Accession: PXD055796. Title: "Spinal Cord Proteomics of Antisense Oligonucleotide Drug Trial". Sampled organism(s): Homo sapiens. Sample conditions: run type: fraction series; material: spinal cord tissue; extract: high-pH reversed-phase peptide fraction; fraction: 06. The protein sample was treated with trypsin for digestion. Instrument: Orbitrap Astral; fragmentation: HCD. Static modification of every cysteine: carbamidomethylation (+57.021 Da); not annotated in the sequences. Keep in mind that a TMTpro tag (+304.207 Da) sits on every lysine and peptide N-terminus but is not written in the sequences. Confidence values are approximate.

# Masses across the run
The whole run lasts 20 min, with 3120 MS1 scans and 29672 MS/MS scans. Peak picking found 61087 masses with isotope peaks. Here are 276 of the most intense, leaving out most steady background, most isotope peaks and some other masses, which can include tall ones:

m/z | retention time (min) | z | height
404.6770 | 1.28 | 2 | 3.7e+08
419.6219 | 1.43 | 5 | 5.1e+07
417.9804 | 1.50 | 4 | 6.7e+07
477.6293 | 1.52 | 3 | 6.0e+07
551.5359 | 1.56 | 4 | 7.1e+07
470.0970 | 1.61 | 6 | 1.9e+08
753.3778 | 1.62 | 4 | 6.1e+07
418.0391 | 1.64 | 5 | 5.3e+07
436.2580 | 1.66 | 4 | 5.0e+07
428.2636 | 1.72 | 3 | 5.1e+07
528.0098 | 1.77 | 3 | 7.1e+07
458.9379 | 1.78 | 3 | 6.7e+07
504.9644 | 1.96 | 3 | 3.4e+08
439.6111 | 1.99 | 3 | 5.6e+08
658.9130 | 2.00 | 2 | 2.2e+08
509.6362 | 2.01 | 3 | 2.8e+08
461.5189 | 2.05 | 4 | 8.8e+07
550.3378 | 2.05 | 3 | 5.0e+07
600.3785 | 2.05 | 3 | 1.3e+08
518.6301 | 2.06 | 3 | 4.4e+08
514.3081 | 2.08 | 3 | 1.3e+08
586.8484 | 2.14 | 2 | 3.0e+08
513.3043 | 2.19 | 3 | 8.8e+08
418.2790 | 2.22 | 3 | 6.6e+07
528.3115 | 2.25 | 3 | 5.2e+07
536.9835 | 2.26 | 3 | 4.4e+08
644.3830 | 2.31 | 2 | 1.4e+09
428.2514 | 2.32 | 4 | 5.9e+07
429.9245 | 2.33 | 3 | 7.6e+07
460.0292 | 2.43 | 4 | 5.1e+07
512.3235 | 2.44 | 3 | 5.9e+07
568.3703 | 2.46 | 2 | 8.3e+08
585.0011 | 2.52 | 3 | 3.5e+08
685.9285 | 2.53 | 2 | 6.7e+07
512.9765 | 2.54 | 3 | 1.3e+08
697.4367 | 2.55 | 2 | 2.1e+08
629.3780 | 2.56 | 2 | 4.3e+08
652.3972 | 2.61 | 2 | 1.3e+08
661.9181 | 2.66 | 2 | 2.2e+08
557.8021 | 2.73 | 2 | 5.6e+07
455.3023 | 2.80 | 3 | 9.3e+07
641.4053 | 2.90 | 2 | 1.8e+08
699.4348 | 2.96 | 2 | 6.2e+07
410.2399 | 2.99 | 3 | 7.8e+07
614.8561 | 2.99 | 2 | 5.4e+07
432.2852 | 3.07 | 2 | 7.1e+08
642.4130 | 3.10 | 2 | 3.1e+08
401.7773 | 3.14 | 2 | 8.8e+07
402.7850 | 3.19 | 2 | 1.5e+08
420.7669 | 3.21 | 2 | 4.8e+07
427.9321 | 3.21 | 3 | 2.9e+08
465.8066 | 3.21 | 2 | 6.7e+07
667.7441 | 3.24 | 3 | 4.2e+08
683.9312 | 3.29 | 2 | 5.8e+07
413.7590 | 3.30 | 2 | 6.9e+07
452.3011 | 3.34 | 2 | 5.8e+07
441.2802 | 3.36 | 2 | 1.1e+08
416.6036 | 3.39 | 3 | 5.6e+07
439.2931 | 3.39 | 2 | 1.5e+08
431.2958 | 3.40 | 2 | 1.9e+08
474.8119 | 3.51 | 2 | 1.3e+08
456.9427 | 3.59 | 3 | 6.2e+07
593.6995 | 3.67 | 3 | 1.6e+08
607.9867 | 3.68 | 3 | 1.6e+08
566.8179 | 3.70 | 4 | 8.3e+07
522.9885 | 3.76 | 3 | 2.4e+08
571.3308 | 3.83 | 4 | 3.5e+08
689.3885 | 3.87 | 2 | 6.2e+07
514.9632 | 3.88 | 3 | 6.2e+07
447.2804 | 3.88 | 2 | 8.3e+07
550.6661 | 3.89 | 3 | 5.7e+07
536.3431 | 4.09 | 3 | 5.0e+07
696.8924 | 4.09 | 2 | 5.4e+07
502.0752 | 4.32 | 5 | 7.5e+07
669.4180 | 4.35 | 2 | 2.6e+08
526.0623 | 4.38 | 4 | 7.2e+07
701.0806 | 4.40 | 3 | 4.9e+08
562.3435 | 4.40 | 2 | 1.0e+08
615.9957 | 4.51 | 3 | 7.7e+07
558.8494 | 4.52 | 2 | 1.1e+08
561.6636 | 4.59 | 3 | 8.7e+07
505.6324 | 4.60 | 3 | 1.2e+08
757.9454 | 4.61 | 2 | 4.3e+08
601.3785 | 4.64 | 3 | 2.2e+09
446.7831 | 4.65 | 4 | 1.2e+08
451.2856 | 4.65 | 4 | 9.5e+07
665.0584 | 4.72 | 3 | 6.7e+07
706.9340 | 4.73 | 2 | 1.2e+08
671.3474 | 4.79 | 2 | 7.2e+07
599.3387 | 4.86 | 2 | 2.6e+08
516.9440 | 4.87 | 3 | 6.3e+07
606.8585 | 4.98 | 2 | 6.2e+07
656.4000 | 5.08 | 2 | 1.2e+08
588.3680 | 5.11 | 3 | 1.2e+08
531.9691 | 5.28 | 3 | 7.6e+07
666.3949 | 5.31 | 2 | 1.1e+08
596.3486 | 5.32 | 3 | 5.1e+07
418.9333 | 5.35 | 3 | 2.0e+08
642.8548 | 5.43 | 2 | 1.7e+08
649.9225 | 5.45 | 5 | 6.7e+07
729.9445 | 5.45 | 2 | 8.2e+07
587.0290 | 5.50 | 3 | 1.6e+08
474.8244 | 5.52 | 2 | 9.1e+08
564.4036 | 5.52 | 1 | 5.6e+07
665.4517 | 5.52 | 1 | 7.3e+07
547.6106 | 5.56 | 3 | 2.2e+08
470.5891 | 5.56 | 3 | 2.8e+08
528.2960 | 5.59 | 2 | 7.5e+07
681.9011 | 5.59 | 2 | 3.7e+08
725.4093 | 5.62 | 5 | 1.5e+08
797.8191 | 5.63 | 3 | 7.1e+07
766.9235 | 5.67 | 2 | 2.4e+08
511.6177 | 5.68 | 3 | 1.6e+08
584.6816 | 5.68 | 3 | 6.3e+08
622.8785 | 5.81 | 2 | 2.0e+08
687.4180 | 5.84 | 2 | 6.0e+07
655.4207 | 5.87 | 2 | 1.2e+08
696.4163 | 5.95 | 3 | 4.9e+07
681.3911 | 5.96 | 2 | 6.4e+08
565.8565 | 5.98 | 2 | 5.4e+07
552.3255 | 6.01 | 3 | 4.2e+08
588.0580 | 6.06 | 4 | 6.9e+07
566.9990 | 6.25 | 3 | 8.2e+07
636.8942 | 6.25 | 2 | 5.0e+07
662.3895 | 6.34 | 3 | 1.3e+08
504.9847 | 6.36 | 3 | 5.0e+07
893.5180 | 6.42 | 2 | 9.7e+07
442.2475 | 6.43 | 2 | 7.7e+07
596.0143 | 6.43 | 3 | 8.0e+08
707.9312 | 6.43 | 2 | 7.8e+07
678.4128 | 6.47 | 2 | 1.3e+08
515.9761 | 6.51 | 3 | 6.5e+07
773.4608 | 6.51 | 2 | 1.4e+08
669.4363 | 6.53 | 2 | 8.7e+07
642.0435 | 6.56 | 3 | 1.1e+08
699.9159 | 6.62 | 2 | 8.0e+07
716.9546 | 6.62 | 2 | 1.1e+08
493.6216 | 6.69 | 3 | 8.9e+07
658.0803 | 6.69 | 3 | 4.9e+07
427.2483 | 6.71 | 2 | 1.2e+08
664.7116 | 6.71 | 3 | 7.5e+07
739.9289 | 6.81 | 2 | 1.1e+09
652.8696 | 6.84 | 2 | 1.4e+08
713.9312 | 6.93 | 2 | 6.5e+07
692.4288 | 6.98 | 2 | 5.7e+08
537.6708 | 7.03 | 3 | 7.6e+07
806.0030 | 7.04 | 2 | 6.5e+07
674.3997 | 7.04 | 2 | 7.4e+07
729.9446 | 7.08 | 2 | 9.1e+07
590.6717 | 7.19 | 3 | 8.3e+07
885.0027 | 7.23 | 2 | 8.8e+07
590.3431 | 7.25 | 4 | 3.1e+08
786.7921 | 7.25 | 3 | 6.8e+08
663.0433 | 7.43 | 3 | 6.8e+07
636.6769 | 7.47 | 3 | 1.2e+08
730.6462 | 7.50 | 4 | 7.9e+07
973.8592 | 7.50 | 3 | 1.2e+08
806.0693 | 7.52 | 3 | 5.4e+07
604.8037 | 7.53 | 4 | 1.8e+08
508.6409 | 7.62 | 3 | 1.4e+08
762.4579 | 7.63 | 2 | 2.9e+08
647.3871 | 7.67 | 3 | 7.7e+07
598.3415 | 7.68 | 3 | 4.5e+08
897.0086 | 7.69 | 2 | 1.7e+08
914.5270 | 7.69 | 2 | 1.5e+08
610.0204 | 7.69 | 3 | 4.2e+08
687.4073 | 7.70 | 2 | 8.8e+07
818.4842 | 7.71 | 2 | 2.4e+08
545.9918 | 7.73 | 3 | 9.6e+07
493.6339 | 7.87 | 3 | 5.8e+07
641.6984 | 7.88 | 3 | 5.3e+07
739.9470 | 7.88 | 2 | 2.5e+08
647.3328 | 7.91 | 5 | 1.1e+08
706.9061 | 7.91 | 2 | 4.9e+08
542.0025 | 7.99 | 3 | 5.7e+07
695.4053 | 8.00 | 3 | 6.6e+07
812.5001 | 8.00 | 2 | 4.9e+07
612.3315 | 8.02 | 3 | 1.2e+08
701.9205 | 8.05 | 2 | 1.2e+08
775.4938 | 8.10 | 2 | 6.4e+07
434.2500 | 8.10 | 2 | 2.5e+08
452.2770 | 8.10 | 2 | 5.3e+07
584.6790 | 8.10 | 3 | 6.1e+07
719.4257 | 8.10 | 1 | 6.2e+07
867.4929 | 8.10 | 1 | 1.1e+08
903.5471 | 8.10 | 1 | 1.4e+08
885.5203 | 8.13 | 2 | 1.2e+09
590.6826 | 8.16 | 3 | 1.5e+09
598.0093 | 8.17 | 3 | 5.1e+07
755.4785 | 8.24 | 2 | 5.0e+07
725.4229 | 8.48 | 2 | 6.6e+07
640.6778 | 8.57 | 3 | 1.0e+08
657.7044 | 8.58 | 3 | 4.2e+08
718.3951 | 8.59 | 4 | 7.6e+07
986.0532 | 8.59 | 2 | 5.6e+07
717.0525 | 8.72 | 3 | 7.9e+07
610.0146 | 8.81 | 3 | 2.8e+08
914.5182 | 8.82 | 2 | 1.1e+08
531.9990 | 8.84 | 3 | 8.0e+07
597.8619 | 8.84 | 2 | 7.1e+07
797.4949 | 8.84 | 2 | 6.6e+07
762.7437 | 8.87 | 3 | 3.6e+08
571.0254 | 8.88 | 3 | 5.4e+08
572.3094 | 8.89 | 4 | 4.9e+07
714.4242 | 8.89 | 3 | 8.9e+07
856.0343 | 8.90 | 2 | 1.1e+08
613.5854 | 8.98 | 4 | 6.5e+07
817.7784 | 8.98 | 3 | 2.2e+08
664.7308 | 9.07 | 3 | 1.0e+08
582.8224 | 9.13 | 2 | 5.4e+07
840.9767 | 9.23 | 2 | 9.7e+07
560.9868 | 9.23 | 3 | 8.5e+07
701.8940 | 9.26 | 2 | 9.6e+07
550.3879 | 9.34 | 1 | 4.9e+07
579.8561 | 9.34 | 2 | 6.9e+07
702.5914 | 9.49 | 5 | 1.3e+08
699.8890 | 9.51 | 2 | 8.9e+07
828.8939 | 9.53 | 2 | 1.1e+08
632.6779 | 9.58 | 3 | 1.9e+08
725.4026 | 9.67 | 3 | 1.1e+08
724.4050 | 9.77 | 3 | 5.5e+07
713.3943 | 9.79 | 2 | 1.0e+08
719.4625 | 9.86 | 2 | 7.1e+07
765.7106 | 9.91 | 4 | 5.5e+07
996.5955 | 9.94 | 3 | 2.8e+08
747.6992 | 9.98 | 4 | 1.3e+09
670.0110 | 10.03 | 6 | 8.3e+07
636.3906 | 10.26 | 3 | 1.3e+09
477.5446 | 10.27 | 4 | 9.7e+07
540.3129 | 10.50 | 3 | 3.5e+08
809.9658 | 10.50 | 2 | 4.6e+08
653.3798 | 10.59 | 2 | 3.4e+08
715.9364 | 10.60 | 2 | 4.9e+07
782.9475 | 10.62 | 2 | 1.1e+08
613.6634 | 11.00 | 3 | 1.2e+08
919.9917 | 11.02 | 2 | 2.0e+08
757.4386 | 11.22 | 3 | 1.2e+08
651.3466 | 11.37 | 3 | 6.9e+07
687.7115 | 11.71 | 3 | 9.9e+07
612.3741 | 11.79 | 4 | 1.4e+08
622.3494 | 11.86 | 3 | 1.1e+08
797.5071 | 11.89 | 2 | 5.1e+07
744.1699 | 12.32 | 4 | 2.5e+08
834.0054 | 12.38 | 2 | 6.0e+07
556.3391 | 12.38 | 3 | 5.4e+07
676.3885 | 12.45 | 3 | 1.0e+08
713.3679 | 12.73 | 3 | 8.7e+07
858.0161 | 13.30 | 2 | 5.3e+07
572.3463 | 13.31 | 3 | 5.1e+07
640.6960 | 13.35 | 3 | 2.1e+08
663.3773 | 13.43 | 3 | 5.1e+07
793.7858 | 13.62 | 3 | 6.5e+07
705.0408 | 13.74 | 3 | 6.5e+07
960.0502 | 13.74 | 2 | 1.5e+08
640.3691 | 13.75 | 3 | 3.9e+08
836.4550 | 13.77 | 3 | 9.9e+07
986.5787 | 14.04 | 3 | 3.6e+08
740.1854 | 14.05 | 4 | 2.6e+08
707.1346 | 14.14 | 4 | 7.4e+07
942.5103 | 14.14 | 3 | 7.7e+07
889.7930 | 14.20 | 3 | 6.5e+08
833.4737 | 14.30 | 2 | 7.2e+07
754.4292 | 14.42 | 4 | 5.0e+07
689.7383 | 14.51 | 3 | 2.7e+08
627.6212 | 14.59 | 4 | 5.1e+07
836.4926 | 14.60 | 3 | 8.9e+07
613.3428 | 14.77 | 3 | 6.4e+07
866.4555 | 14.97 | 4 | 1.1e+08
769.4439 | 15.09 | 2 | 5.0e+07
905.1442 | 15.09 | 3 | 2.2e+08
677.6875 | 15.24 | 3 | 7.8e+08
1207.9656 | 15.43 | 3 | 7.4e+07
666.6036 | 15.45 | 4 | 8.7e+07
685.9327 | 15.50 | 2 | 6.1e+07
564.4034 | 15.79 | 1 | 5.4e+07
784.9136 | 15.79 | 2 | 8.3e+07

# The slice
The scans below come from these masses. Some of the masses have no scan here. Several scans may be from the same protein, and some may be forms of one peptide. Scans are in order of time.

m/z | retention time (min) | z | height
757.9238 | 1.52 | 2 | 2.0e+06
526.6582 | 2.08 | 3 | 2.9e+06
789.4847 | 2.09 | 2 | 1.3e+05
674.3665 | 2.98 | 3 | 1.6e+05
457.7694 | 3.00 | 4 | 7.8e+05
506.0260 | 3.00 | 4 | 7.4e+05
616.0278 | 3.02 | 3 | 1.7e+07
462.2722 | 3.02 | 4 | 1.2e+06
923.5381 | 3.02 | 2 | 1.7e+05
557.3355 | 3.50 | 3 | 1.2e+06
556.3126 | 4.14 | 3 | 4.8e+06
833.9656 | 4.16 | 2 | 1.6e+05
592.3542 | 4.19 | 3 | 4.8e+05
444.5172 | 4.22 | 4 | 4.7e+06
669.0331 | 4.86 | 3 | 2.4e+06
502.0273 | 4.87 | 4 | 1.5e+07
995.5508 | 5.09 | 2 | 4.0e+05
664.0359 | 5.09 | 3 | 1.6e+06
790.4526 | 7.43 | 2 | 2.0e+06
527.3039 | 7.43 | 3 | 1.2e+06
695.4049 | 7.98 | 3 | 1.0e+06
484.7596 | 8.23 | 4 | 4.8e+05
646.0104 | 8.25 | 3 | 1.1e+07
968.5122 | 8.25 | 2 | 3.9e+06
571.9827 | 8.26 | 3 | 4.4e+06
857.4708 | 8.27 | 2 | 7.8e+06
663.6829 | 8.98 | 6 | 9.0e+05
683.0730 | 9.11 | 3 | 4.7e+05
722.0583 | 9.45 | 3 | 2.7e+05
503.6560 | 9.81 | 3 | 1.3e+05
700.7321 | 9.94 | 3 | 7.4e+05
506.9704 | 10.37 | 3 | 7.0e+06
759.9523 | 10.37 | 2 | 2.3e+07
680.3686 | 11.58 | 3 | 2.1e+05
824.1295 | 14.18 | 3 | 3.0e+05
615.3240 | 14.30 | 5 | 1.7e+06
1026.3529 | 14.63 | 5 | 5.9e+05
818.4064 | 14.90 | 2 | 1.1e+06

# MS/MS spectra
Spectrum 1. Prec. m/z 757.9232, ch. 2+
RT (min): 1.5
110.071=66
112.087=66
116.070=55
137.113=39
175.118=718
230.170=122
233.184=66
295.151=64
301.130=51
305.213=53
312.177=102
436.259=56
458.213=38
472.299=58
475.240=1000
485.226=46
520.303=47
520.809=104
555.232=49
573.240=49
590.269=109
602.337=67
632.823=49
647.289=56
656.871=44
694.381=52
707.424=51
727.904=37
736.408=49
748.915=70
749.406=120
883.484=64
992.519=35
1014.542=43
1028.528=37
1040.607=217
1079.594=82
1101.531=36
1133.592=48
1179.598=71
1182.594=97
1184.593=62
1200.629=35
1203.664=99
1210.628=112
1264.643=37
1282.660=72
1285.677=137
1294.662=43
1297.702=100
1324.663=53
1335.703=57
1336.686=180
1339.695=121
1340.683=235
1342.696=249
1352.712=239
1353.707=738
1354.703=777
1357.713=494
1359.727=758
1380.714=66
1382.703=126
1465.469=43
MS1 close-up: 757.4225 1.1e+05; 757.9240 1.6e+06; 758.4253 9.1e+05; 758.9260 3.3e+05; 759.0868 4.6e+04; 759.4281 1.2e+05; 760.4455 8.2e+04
First choice: MKGDYHR (confident)
Protein: 14-3-3 protein epsilon (YWHAE, P62258)
Fragment annotation:
110.071  imm H
112.087  imm R-17
175.118  y1
295.151  y2-17
305.213  intact tag
312.177  y2
436.259  b1
458.213  y3-17
475.240  y3
520.809  b4^2+
573.240  y4-17
590.269  y4
602.337  b5^2+
647.289  y5
748.915  precursor-18^2+
749.406  precursor-17^2+
1040.607  b4
1079.594  y6
1203.664  b5

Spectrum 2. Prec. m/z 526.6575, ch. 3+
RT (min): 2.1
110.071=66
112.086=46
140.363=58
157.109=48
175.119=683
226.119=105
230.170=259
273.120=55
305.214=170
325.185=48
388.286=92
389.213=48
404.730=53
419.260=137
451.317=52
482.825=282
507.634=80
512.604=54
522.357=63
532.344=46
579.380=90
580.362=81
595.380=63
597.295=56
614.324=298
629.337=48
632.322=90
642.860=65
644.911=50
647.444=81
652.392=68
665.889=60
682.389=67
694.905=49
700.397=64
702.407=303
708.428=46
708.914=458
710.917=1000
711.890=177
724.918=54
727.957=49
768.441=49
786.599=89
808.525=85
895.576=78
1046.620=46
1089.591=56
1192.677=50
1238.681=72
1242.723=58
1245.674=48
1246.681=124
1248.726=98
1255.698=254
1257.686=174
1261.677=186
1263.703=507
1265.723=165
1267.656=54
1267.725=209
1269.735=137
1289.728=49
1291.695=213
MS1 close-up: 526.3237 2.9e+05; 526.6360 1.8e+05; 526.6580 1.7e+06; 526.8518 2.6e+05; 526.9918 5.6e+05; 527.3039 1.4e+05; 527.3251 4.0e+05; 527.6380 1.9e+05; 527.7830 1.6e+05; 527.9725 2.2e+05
First choice: NIKPQVDR (confident)
Protein: Adenosylhomocysteinase (AHCY, P23526)
Fragment annotation:
112.086  imm R-17
157.109  y1-18
175.119  y1
273.120  y2-17
305.214  intact tag
325.185  internal PQV
389.213  y3
419.260  b1
482.825  b3^2+
532.344  b2
580.362  y7^2+
595.380  b5^2+
597.295  y5-17
614.324  y5
644.911  b6^2+
1046.620  y6

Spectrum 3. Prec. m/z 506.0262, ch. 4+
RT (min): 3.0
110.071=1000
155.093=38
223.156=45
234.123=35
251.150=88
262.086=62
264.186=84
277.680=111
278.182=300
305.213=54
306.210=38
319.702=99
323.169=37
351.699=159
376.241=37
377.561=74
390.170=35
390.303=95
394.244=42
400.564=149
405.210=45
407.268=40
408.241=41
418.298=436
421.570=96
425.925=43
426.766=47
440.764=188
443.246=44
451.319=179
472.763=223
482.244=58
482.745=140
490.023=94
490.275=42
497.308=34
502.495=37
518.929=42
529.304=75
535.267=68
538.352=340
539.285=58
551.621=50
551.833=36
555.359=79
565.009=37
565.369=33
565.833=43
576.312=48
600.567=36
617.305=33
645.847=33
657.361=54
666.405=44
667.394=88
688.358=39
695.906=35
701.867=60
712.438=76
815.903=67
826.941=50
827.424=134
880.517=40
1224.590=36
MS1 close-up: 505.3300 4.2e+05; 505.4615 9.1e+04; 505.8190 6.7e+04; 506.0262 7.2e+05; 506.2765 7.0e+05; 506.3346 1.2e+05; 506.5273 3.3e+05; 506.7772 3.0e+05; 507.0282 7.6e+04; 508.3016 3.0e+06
First choice: LHM[Oxidation]LELHCESK (confident)
Protein: Neural cell adhesion molecule L1-like protein (CHL1, O00533)
Fragment annotation:
110.071  imm H
223.156  internal LH-28
251.150  internal LH
278.182  b2^2+
305.213  intact tag
351.699  b3^2+
390.170  internal M[Oxidation]LE
390.303  a1
405.210  y4-18^2+
408.241  b4^2+
418.298  b1
451.319  y1
472.763  b5^2+
482.745  y5^2+
490.023  precursor-64^4+
490.275  precursor-64^4+ isotope
529.304  b6^2+
535.267  y10^3+
538.352  y2
539.285  y6^2+
555.359  b2
667.394  y3
827.424  y4
880.517  b5-64

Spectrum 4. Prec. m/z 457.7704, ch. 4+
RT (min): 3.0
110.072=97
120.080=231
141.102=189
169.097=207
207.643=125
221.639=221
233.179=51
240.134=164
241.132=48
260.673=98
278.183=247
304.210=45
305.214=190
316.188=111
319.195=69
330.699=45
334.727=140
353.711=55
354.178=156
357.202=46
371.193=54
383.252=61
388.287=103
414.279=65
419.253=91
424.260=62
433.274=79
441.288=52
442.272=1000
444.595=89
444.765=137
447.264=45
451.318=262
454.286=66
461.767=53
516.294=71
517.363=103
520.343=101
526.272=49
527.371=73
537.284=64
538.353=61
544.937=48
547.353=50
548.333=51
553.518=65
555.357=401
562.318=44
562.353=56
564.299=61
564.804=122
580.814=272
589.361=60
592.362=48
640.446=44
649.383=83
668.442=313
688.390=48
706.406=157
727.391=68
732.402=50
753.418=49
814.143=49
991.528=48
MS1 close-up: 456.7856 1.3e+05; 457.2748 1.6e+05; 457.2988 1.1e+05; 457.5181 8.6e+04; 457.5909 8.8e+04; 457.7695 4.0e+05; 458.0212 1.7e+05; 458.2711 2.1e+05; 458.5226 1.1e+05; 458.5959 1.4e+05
First choice: HLIPAANTGES[Dehydrated]K (possible) / HLIPAANTGE[Dehydrated]SK (possible)
Protein: 14-3-3 protein epsilon (YWHAE, P62258)
Fragment annotation for the first candidate:
110.072  imm H
141.102  internal PA-28
169.097  internal PA
221.639  b1^2+
240.134  internal PAA
260.673  y2^2+
278.183  b2^2+
305.214  intact tag
316.188  y3-18^2+
334.727  b3^2+
353.711  y4^2+
354.178  internal PAAN
383.252  b4^2+
414.279  a1
442.272  b1
451.318  y1
454.286  b6^2+
520.343  y2
555.357  b2
580.814  y9^2+
640.446  a3
649.383  y3
668.442  b3
688.390  y4-18
706.406  y4

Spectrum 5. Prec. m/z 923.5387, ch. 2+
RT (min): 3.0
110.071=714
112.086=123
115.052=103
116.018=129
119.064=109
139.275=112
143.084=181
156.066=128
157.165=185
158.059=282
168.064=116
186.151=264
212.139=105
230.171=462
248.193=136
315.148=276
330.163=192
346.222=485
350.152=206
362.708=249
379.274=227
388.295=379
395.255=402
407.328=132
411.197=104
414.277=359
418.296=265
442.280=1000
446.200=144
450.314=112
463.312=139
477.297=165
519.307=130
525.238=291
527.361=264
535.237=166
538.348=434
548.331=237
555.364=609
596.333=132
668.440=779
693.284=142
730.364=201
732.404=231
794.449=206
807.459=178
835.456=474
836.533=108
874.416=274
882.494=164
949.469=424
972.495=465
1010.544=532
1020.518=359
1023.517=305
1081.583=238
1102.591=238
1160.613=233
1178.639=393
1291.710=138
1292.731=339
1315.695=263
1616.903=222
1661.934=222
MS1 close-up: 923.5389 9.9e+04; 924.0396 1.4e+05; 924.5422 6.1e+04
First choice: HLIPAANTGESK (confident)
Protein: 14-3-3 protein epsilon (YWHAE, P62258)
Fragment annotation:
110.071  imm H
414.277  a1
442.280  b1
527.361  a2
538.348  y2
555.364  b2
668.440  b3
807.459  y5-18
836.533  b5
1010.544  y7
1081.583  y8
1160.613  y9-18
1178.639  y9
1291.710  y10

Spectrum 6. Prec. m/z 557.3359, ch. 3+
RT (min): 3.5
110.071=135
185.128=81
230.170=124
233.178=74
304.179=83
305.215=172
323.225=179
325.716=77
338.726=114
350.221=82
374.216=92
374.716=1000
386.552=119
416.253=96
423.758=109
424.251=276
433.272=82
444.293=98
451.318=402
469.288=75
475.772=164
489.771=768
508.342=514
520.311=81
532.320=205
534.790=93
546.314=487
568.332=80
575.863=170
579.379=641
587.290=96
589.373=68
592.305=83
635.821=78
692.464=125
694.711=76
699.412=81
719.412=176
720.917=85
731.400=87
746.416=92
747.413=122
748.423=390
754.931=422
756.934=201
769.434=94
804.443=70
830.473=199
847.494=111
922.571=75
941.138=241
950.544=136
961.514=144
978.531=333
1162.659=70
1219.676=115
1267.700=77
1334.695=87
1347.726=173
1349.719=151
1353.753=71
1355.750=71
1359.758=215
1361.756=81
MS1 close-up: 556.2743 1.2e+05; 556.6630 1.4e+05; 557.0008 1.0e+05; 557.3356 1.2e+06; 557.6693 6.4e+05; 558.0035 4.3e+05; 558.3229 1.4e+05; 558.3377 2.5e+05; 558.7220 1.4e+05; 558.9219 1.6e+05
First choice: RATDVMIAGK (confident)
Protein: Adenosylhomocysteinase (AHCY, P23526)
Fragment annotation:
185.128  internal IA
305.215  intact tag
374.716  b4^2+
424.251  b5^2+
451.318  y1
489.771  b6^2+
508.342  y2
546.314  b7^2+
579.379  y3
692.464  y4
731.400  b4-17
748.423  b4
830.473  b5-17
847.494  b5
922.571  y6
950.544  a6
961.514  b6-17
978.531  b6
1162.659  b8
1219.676  b9

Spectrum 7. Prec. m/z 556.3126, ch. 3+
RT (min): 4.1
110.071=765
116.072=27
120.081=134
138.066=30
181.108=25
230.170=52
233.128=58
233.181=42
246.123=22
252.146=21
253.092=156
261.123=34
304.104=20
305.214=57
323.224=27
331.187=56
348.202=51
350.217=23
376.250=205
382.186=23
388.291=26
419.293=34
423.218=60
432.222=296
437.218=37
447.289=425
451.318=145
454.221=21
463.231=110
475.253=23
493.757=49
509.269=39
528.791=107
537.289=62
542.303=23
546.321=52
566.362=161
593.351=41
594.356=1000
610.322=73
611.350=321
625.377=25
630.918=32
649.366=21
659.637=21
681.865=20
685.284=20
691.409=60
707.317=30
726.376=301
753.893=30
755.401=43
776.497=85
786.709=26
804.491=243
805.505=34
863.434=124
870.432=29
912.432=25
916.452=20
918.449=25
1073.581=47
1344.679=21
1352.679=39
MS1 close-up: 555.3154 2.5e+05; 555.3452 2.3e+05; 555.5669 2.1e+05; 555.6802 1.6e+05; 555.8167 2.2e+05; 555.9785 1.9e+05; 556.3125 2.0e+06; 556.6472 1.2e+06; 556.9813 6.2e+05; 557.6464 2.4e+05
First choice: AAFPLHDCK (confident)
Protein: Anoctamin-6 (ANO6, Q4KMQ2)
Fragment annotation:
110.071  imm H
120.081  imm F
253.092  internal HD
305.214  intact tag
348.202  internal PLH
376.250  b1
419.293  a2
423.218  y4-18^2+
432.222  y4^2+
447.289  b2
451.318  y1
463.231  internal PLHD
528.791  b7^2+
537.289  y6^2+
566.362  a3
594.356  b3
611.350  y2
691.409  b4
726.376  y3
776.497  a5
804.491  b5
863.434  y4

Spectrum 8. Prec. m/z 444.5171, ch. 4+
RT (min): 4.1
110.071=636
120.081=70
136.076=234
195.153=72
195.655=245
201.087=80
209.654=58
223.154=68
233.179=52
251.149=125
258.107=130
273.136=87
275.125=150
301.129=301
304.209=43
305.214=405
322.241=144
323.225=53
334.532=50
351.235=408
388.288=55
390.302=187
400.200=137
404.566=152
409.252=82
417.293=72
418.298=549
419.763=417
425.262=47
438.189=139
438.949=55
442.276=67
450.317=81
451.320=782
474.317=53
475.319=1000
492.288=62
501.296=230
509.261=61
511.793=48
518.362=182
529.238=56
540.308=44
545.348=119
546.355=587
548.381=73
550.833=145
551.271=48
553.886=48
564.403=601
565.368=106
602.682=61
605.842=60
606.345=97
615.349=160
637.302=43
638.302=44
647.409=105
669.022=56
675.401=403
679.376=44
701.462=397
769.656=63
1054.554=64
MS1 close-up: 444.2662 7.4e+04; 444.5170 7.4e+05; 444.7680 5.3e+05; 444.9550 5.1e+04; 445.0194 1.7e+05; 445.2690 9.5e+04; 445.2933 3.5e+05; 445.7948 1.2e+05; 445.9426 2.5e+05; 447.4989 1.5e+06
First choice: IGAEVYHHLK (confident)
Protein: Beta-enolase (ENO3, P13929)
Fragment annotation:
110.071  imm H
136.076  imm Y
201.087  internal AE
223.154  internal HL-28
251.149  internal HL
258.107  internal GAE
273.136  internal YH-28
275.125  internal HH
301.129  internal YH
305.214  intact tag
334.532  y5^3+
351.235  y3^2+
390.302  a1
400.200  internal VYH
418.298  b1
419.763  y4^2+
438.189  internal YHH
451.320  y1
475.319  b2
501.296  y5^2+
518.362  a3
529.238  internal EVYH
546.355  b3
550.833  y6^2+
551.271  internal YHHL
564.403  y2
606.345  y7-18^2+
615.349  y7^2+
675.401  b4
679.376  y9^2+
701.462  y3

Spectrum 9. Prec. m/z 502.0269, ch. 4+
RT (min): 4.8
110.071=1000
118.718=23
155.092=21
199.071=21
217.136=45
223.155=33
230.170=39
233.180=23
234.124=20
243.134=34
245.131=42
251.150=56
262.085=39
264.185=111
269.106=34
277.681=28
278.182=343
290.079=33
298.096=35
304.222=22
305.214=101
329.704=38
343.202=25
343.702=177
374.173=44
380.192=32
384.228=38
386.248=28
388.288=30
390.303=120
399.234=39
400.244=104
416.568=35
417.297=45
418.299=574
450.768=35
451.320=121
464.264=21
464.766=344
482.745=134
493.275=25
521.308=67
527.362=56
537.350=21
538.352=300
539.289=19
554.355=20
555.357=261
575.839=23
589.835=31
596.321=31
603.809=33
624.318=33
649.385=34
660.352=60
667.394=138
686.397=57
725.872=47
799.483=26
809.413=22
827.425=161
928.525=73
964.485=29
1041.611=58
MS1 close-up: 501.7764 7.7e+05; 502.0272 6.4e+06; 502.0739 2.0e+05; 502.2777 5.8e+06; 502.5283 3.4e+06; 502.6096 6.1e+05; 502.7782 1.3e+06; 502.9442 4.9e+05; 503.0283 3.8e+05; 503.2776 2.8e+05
Compared with scan 3, the neutral mass is about 16.00 Da lighter. Recurring here: scan 3's b2, b2^2+, y1, y2, y3, y4, y5^2+ and y6^2+. Shifted by that mass, divided by the ion's charge: that scan's b3^2+ to 343.702, b4^2+ to 400.244, b5^2+ to 464.766, b6^2+ to 521.308.
First choice: LHMLELHCESK (confident)
Protein: Neural cell adhesion molecule L1-like protein (CHL1, O00533)
Fragment annotation:
110.071  imm H
217.136  internal ML-28
223.155  internal LH-28
243.134  internal LE
245.131  internal ML
251.150  internal LH
262.085  internal CE-28
269.106  internal HM
278.182  b2^2+
290.079  internal CE
298.096  internal HC
305.214  intact tag
343.702  b3^2+
374.173  internal MLE
380.192  internal ELH
390.303  a1
400.244  b4^2+
418.299  b1
451.320  y1
464.766  b5^2+
482.745  y5^2+
493.275  internal LELH
521.308  b6^2+
527.362  a2
537.350  b2-18
538.352  y2
539.289  y6^2+
555.357  b2
589.835  b7^2+
603.809  y7^2+
649.385  y3-18
660.352  y8^2+
667.394  y3
686.397  b3
725.872  y9^2+
799.483  b4
809.413  y4-18
827.425  y4
928.525  b5
964.485  y5
1041.611  b6

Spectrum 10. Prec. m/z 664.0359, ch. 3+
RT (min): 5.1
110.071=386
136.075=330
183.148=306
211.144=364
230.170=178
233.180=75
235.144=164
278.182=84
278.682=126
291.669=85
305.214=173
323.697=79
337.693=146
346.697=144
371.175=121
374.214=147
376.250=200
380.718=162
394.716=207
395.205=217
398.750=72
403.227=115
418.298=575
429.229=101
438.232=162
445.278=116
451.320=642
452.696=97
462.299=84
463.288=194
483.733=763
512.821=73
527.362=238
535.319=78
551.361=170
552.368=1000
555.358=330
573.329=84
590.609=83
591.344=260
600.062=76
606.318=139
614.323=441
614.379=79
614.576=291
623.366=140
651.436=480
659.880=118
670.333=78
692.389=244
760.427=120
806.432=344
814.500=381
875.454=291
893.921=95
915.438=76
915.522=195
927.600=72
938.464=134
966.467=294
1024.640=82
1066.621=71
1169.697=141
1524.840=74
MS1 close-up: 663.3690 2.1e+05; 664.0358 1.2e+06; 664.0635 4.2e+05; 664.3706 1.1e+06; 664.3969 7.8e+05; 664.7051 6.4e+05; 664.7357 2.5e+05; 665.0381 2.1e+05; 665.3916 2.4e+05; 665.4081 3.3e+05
First choice: ASQTNCPLYVTK (confident)
Protein: Dihydropyrimidinase-related protein 3 (DPYSL3, Q14195)
Fragment annotation:
136.075  imm Y
305.214  intact tag
371.175  internal CPL
376.250  b1
398.750  y4-18^2+
445.278  b2-18
451.320  y1
463.288  b2
512.821  y6^2+
552.368  y2
573.329  b3-18
591.344  b3
651.436  y3
692.389  b4
806.432  b5
814.500  y4
938.464  a6
966.467  b6
1024.640  y6

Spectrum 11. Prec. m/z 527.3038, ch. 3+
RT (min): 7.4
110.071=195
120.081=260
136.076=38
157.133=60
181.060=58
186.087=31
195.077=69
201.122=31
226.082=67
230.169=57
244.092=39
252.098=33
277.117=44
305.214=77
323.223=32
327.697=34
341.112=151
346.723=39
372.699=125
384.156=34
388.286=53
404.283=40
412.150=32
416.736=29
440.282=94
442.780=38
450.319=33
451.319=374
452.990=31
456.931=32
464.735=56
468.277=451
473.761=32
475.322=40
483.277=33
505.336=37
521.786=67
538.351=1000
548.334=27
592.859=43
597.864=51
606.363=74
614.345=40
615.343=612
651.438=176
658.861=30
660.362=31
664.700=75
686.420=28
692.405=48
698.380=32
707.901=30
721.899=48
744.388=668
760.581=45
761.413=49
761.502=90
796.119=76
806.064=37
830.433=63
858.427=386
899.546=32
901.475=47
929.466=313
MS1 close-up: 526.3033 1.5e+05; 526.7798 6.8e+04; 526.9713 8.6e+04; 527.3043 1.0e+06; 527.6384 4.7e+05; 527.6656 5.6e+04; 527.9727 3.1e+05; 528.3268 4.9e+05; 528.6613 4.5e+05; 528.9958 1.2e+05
First choice: YFENALSK (confident)
Protein: Calcium/calmodulin-dependent protein kinase type II subunit delta (CAMK2D, Q13557)
Fragment annotation:
120.081  imm F
136.076  imm Y
186.087  internal NA
201.122  internal LS
226.082  internal EN-18
244.092  internal EN
277.117  internal FE
305.214  intact tag
440.282  a1
451.319  y1
468.277  b1
483.277  y6^2+
538.351  y2
615.343  b2
651.438  y3
744.388  b3
830.433  a4
858.427  b4
901.475  a5
929.466  b5

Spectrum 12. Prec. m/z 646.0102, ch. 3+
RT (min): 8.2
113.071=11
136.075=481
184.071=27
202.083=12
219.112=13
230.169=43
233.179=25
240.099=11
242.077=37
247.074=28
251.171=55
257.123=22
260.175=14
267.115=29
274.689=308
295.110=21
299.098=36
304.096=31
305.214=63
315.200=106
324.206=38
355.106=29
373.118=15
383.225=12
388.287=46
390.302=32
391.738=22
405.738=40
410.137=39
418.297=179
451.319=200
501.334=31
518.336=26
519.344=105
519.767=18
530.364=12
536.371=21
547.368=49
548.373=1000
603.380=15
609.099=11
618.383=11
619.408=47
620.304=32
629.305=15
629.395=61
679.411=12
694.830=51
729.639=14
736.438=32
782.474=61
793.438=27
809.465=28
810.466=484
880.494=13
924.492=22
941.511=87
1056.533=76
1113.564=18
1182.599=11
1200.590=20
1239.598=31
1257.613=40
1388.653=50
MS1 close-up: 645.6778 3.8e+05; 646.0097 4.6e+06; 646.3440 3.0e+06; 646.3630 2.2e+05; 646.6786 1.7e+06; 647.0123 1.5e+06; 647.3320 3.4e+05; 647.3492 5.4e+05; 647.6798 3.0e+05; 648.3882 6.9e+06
First choice: LTQYMDGSGMPK (confident)
Protein: Calcium/calmodulin-dependent protein kinase type II subunit delta (CAMK2D, Q13557)
Fragment annotation:
136.075  imm Y
184.071  internal GSG-18
202.083  internal GSG
247.074  internal MD
267.115  internal YM-28
274.689  y2^2+
295.110  internal YM
304.096  internal MDG
305.214  intact tag
390.302  a1
410.137  internal YMD
418.297  b1
451.319  y1
501.334  b2-18
519.344  b2
530.364  y2-18
548.373  y2
619.408  a3
629.395  b3-18
679.411  y3
736.438  y4
782.474  a4
793.438  b4-17
810.466  b4
880.494  y6
924.492  b5-17
941.511  b5
1056.533  b6
1113.564  b7
1182.599  b8-18
1200.590  b8
1239.598  b9-18
1257.613  b9
1388.653  b10

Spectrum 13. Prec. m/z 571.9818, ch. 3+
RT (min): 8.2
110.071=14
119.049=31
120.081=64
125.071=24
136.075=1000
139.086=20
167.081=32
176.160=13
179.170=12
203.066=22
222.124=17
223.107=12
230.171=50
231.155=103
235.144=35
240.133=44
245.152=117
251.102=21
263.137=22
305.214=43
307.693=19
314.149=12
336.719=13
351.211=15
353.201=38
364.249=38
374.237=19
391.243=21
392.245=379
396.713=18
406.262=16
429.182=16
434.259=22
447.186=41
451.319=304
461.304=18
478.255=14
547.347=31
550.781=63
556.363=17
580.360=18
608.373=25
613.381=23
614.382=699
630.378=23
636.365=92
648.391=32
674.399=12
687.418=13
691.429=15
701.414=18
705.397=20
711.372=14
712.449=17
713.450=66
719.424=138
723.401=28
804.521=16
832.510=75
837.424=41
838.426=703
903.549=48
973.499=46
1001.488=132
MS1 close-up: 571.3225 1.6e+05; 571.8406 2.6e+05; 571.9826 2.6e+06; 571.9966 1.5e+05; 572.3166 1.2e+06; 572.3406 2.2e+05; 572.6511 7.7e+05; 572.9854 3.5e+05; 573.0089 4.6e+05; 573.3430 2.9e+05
First choice: SPFSDYVYK (confident)
Protein: Dihydropyrimidinase-related protein 3 (DPYSL3, Q14195)
Fragment annotation:
120.081  imm F
136.075  imm Y
203.066  internal SD
235.144  internal YV-28
263.137  internal YV
305.214  intact tag
307.693  y2^2+
364.249  a1
392.245  b1
447.186  internal PFSD
451.319  y1
461.304  a2
608.373  a3
614.382  y2
636.365  b3
713.450  y3
723.401  b4
838.426  b5
973.499  a6
1001.488  b6

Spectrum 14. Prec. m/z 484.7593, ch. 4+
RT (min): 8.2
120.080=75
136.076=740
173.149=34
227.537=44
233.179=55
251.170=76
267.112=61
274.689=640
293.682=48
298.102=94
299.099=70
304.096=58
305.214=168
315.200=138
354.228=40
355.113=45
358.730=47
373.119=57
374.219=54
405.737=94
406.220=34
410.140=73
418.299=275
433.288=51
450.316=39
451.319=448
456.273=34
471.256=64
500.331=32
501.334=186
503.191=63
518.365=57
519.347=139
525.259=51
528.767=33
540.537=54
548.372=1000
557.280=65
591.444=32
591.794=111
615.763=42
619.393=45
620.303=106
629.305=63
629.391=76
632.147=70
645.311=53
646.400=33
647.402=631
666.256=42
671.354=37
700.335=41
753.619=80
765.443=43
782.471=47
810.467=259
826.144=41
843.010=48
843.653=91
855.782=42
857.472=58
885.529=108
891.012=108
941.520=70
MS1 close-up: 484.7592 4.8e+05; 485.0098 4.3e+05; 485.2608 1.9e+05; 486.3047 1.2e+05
Same neutral mass as scan 12, at another charge and at about the same time. The peaks in common include that scan's b1, b2, b4, y1, y2 and y2^2+.
First choice: LTQYMDGSGMPK (confident)
Protein: Calcium/calmodulin-dependent protein kinase type II subunit delta (CAMK2D, Q13557)
Fragment annotation:
136.076  imm Y
274.689  y2^2+
304.096  internal MDG
305.214  intact tag
410.140  internal YMD
418.299  b1
451.319  y1
501.334  b2-18
519.347  b2
548.372  y2
629.391  b3-18
645.311  y9^2+
647.402  b3
700.335  y10-18^2+
782.471  a4
810.467  b4

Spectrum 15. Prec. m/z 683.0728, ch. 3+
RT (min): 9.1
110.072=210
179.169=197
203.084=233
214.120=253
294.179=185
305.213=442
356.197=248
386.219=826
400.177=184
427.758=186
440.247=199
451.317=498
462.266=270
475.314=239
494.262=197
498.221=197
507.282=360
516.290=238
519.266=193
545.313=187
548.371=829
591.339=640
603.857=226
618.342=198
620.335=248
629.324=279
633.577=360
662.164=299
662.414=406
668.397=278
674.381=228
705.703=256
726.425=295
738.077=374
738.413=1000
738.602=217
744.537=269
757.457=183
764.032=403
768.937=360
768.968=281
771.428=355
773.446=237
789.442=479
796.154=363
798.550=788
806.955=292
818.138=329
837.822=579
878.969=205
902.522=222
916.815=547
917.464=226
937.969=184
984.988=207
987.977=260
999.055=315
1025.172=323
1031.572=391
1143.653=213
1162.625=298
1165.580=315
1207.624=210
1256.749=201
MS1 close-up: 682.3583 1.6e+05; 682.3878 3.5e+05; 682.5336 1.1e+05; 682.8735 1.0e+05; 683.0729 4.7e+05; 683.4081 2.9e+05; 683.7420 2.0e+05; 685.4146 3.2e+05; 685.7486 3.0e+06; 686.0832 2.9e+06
First choice: SQAPTLELLQNPK (confident)
Protein: E3 ubiquitin-protein ligase TRIM4 (TRIM4, Q9C037)
Fragment annotation:
305.213  intact tag
451.317  y1
548.371  y2
591.339  b3
662.414  y3
771.428  b5-18
773.446  y4-17
789.442  b5
902.522  b6
1031.572  b7

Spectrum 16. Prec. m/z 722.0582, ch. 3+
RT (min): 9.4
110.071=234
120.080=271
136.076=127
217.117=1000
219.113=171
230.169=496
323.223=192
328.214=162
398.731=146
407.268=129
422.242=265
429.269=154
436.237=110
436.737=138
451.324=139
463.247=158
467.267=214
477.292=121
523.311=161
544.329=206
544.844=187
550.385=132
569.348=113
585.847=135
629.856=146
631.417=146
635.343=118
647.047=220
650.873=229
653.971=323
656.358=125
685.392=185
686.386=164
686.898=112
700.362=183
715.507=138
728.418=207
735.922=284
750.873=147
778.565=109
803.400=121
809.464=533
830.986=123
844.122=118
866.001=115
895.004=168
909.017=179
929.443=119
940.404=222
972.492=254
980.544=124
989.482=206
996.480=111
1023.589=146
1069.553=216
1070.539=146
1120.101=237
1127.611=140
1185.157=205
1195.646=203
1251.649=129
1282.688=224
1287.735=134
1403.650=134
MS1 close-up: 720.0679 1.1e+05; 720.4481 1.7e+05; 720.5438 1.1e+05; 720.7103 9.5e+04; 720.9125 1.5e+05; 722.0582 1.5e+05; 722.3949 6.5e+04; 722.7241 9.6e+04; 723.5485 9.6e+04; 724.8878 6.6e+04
First choice: YSTKPDAVFAGAMPT (confident)
Protein: Protein C-mannosyl-transferase DPY19L1 (DPY19L1, Q2PZI1)
Fragment annotation:
120.080  imm F
136.076  imm Y
217.117  y2
544.844  b4^2+
650.873  b6^2+
656.358  b3
686.386  b7^2+
735.922  b8^2+
809.464  b9^2+
909.017  b12^2+

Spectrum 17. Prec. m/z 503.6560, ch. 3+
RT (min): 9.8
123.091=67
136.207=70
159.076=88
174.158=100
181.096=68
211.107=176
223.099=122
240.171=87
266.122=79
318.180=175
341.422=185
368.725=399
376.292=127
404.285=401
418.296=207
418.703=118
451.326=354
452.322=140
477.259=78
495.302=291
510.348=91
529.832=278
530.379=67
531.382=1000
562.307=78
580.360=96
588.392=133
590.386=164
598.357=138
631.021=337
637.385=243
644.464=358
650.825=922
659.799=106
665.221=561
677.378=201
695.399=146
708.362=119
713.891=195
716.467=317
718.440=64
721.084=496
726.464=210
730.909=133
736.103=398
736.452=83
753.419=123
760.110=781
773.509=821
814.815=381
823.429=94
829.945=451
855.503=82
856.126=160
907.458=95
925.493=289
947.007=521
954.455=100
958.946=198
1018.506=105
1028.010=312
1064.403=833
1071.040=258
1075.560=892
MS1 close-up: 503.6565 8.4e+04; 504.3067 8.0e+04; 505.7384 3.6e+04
First choice: LILEVGEK (confident)
Protein: E3 ubiquitin-protein ligase TRIM4 (TRIM4, Q9C037)
Fragment annotation:
368.725  y4^2+
418.296  b1
451.326  y1
531.382  b2
580.360  y2
637.385  y3
644.464  b3
718.440  y4-18
736.452  y4
773.509  b4

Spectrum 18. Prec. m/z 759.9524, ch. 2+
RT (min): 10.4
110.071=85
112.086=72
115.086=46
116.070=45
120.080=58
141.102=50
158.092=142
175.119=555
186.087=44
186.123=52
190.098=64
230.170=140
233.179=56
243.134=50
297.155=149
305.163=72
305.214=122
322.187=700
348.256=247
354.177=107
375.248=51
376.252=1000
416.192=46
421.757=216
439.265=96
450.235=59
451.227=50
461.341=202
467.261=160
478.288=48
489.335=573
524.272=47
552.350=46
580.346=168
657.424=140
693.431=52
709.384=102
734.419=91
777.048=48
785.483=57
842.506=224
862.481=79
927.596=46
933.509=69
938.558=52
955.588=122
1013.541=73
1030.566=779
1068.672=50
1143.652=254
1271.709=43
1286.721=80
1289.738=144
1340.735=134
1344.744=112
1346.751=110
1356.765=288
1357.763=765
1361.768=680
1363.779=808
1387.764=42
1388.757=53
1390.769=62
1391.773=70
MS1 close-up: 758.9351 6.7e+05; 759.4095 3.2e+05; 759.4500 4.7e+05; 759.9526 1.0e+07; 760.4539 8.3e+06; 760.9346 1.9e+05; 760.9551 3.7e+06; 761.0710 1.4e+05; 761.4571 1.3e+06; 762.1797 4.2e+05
First choice: ALPAQGLIEFR (confident)
Protein: Transcriptional activator protein Pur-alpha (PURA, Q00577) (or a close relative)
Fragment annotation:
112.086  imm R-17
120.080  imm F
158.092  y1-17
175.119  y1
186.087  internal QG
243.134  internal IE
297.155  internal PAQ
305.163  y2-17
305.214  intact tag
322.187  y2
348.256  a1
354.177  internal PAQG
376.252  b1
451.227  y3
461.341  a2
467.261  y8^2+
489.335  b2
580.346  internal PAQGLI
657.424  b4
734.419  y6
785.483  b5
842.506  b6
862.481  y7
927.596  a7
933.509  y8
938.558  b7-17
955.588  b7
1013.541  y9-17
1030.566  y9
1068.672  b8
1143.652  y10

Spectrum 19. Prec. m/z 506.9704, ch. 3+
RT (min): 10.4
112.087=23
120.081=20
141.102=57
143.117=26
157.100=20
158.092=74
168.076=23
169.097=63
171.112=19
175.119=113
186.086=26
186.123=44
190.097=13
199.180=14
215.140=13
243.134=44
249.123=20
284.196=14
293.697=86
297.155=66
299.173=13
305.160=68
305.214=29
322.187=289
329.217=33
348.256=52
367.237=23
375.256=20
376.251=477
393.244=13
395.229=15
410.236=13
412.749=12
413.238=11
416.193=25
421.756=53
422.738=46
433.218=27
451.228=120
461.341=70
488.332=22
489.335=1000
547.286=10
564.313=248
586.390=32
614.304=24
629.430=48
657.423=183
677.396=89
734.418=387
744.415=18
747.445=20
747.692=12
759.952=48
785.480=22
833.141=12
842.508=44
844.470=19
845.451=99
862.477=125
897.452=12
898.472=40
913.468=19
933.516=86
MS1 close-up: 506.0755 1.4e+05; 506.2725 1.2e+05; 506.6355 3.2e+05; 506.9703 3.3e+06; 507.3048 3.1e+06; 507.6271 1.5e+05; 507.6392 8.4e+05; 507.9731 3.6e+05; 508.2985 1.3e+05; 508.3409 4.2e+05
The same neutral mass as scan 18, in a different charge state and at about the same time. The peaks in common include scan 18's b5, b6, y1, y2, y3, y6, y7 and y8.
First choice: ALPAQGLIEFR (confident)
Protein: Transcriptional activator protein Pur-alpha (PURA, Q00577) (or a close relative)
Fragment annotation:
112.087  imm R-17
120.081  imm F
141.102  internal PA-28
143.117  internal GL-28
158.092  y1-17
169.097  internal PA
171.112  internal GL
175.119  y1
186.086  internal QG
215.140  internal IE-28
243.134  internal IE
284.196  internal GLI
297.155  internal PAQ
299.173  internal QGL
305.160  y2-17
305.214  intact tag
322.187  y2
348.256  a1
376.251  b1
413.238  internal GLIE
422.738  y7-18^2+
433.218  y3-18
451.228  y3
461.341  a2
489.335  b2
547.286  y4-17
564.313  y4
586.390  b3
629.430  a4
657.423  b4
677.396  y5
734.418  y6
759.952  precursor^2+
785.480  b5
842.508  b6
844.470  y7-18
845.451  y7-17
862.477  y7
933.516  y8

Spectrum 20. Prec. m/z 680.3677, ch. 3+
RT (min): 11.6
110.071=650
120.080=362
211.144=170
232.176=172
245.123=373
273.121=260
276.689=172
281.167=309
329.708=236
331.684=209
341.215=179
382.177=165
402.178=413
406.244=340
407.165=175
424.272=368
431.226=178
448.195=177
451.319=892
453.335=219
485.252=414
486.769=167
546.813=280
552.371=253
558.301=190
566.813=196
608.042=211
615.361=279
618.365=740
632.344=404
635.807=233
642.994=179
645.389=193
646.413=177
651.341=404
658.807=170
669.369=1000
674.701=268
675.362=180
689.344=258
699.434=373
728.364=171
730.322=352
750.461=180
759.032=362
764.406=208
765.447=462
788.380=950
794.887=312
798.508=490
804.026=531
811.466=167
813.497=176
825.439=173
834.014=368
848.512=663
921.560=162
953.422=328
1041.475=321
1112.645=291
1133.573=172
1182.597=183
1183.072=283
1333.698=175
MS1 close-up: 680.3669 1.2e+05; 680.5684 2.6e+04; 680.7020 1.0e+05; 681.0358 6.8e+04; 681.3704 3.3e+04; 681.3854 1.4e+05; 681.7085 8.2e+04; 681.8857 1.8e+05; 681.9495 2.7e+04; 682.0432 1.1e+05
First choice: unassigned

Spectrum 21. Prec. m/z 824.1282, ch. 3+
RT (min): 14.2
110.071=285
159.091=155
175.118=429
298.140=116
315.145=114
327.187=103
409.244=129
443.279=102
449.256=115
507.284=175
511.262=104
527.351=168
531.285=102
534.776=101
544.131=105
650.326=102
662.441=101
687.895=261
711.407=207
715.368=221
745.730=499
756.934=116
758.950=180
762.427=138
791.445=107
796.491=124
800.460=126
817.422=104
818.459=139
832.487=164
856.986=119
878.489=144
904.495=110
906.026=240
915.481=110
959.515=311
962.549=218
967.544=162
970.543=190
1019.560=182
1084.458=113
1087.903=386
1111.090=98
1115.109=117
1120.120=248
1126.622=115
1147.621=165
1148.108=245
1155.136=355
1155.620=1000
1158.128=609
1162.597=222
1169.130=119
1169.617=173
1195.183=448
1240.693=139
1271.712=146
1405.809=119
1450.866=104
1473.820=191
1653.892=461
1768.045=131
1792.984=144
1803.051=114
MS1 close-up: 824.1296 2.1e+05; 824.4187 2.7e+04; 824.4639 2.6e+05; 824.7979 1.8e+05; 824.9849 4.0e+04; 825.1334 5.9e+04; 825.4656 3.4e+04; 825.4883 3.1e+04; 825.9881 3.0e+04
First choice: ENIRPVWQLASLVENIER (probable)
Protein: Tripartite motif-containing protein 26 (TRIM26, Q12899)
Fragment annotation:
159.091  imm W
175.118  y1
409.244  b4^2+
449.256  b5-17^2+
511.262  internal PVWQ
531.285  y4
791.445  b11-17^2+
800.460  b4-17
818.459  precursor-17^3+
906.026  b13^2+
959.515  y8
970.543  b14^2+
1126.622  y10-17
1271.712  y11
1653.892  y14
1792.984  y15-17

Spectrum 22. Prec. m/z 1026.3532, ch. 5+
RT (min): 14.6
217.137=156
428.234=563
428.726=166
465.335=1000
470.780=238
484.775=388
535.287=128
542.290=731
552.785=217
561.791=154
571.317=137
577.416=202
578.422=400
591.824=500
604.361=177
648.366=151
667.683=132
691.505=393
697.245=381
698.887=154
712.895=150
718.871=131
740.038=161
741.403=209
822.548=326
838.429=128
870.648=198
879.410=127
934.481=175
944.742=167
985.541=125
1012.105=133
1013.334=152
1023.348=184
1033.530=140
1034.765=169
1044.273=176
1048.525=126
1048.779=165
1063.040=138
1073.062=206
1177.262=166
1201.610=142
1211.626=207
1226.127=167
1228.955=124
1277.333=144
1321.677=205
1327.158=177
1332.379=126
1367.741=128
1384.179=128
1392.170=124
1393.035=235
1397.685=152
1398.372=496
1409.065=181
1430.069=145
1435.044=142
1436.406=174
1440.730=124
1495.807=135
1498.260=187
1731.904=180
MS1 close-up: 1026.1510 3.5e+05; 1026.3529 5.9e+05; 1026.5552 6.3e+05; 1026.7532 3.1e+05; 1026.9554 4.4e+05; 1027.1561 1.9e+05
First choice: unassigned

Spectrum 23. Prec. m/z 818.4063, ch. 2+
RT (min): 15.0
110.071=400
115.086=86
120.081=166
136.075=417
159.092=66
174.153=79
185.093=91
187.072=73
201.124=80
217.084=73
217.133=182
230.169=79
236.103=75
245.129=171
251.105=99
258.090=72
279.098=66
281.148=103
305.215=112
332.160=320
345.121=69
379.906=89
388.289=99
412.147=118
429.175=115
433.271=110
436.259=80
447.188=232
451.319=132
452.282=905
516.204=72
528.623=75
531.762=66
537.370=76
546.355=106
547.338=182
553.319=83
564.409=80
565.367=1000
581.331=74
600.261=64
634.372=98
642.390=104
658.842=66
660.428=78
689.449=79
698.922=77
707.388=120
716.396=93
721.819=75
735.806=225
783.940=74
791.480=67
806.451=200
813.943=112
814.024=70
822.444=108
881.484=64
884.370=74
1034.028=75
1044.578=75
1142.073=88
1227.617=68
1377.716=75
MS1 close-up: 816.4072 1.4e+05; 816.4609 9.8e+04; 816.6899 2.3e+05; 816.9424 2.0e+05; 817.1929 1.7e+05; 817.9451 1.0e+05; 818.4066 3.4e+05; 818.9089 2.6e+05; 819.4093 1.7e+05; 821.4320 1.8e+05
First choice: FIPCSPFSDYV (possible)
Protein: Dihydropyrimidinase-related protein 3 (DPYSL3, Q14195), if the peptide is right
Fragment annotation:
120.081  imm F
136.075  imm Y
281.148  y2
305.215  intact tag
332.160  internal SPF
345.121  internal PCS
447.188  internal PFSD
452.282  b1
537.370  a2
565.367  b2
822.444  b4

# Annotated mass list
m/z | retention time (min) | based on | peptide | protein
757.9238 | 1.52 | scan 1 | MKGDYHR | YWHAE
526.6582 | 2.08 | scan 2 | NIKPQVDR | AHCY
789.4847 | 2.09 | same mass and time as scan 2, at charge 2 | NIKPQVDR | AHCY
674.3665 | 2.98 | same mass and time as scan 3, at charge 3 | LHM[Oxidation]LELHCESK | CHL1
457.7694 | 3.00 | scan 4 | HLIPAANTGES[Dehydrated]K (site uncertain) | YWHAE
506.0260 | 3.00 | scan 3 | LHM[Oxidation]LELHCESK | CHL1
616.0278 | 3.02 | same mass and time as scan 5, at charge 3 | HLIPAANTGESK | YWHAE
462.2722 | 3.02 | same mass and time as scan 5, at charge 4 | HLIPAANTGESK | YWHAE
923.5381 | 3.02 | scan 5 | HLIPAANTGESK | YWHAE
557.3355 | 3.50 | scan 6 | RATDVMIAGK | AHCY
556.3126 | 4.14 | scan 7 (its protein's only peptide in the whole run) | AAFPLHDCK | ANO6 (rests on one peptide)
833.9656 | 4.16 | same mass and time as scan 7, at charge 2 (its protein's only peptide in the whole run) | AAFPLHDCK | ANO6 (rests on one peptide)
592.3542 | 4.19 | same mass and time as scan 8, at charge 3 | IGAEVYHHLK | ENO3
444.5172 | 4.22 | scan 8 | IGAEVYHHLK | ENO3
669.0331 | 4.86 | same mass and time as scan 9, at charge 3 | LHMLELHCESK | CHL1
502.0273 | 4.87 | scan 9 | LHMLELHCESK | CHL1
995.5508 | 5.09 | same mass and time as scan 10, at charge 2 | ASQTNCPLYVTK | DPYSL3
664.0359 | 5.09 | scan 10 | ASQTNCPLYVTK | DPYSL3
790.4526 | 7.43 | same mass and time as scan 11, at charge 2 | YFENALSK | CAMK2D
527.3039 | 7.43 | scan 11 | YFENALSK | CAMK2D
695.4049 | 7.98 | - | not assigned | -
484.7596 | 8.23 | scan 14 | LTQYMDGSGMPK | CAMK2D
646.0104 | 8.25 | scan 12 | LTQYMDGSGMPK | CAMK2D
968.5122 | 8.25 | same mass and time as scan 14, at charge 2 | LTQYMDGSGMPK | CAMK2D
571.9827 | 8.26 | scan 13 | SPFSDYVYK | DPYSL3
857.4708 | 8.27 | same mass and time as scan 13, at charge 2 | SPFSDYVYK | DPYSL3
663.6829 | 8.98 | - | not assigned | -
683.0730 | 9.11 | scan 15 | SQAPTLELLQNPK | TRIM4
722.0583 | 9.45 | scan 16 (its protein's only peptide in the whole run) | YSTKPDAVFAGAMPT | DPY19L1 (rests on one peptide)
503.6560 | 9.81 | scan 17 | LILEVGEK | TRIM4
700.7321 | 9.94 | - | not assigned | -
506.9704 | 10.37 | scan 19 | ALPAQGLIEFR | PURA (or a close relative)
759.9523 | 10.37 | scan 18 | ALPAQGLIEFR | PURA (or a close relative)
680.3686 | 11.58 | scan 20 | not assigned | -
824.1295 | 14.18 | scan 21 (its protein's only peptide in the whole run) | ENIRPVWQLASLVENIER | TRIM26 (rests on one peptide)
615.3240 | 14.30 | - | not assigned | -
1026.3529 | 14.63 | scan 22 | not assigned | -
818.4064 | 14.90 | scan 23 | FIPCSPFSDYV (only a guess) | DPYSL3, if the peptide is right

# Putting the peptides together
- Scans 1, 4 and 5: 2 peptides of 14-3-3 protein epsilon (YWHAE, P62258). These scans cover residues 107-118 and 124-130 of its 255 residues.
- Scans 2 and 6: 2 peptides of Adenosylhomocysteinase (AHCY, P23526). These scans cover residues 205-214 and 320-327 of its 432 residues.
- Scans 10 and 13: 2 peptides of Dihydropyrimidinase-related protein 3 (DPYSL3, Q14195). These scans cover residues 243-254 and 472-480 of its 570 residues. Scan 23 may belong here too.
- Scans 11, 12 and 14: 2 peptides of Calcium/calmodulin-dependent protein kinase type II subunit delta (CAMK2D, Q13557). These scans cover residues 398-405 and 434-445 of its 499 residues.
- Scans 15 and 17: 2 peptides of E3 ubiquitin-protein ligase TRIM4 (TRIM4, Q9C037). These scans cover residues 249-269 of its 500 residues.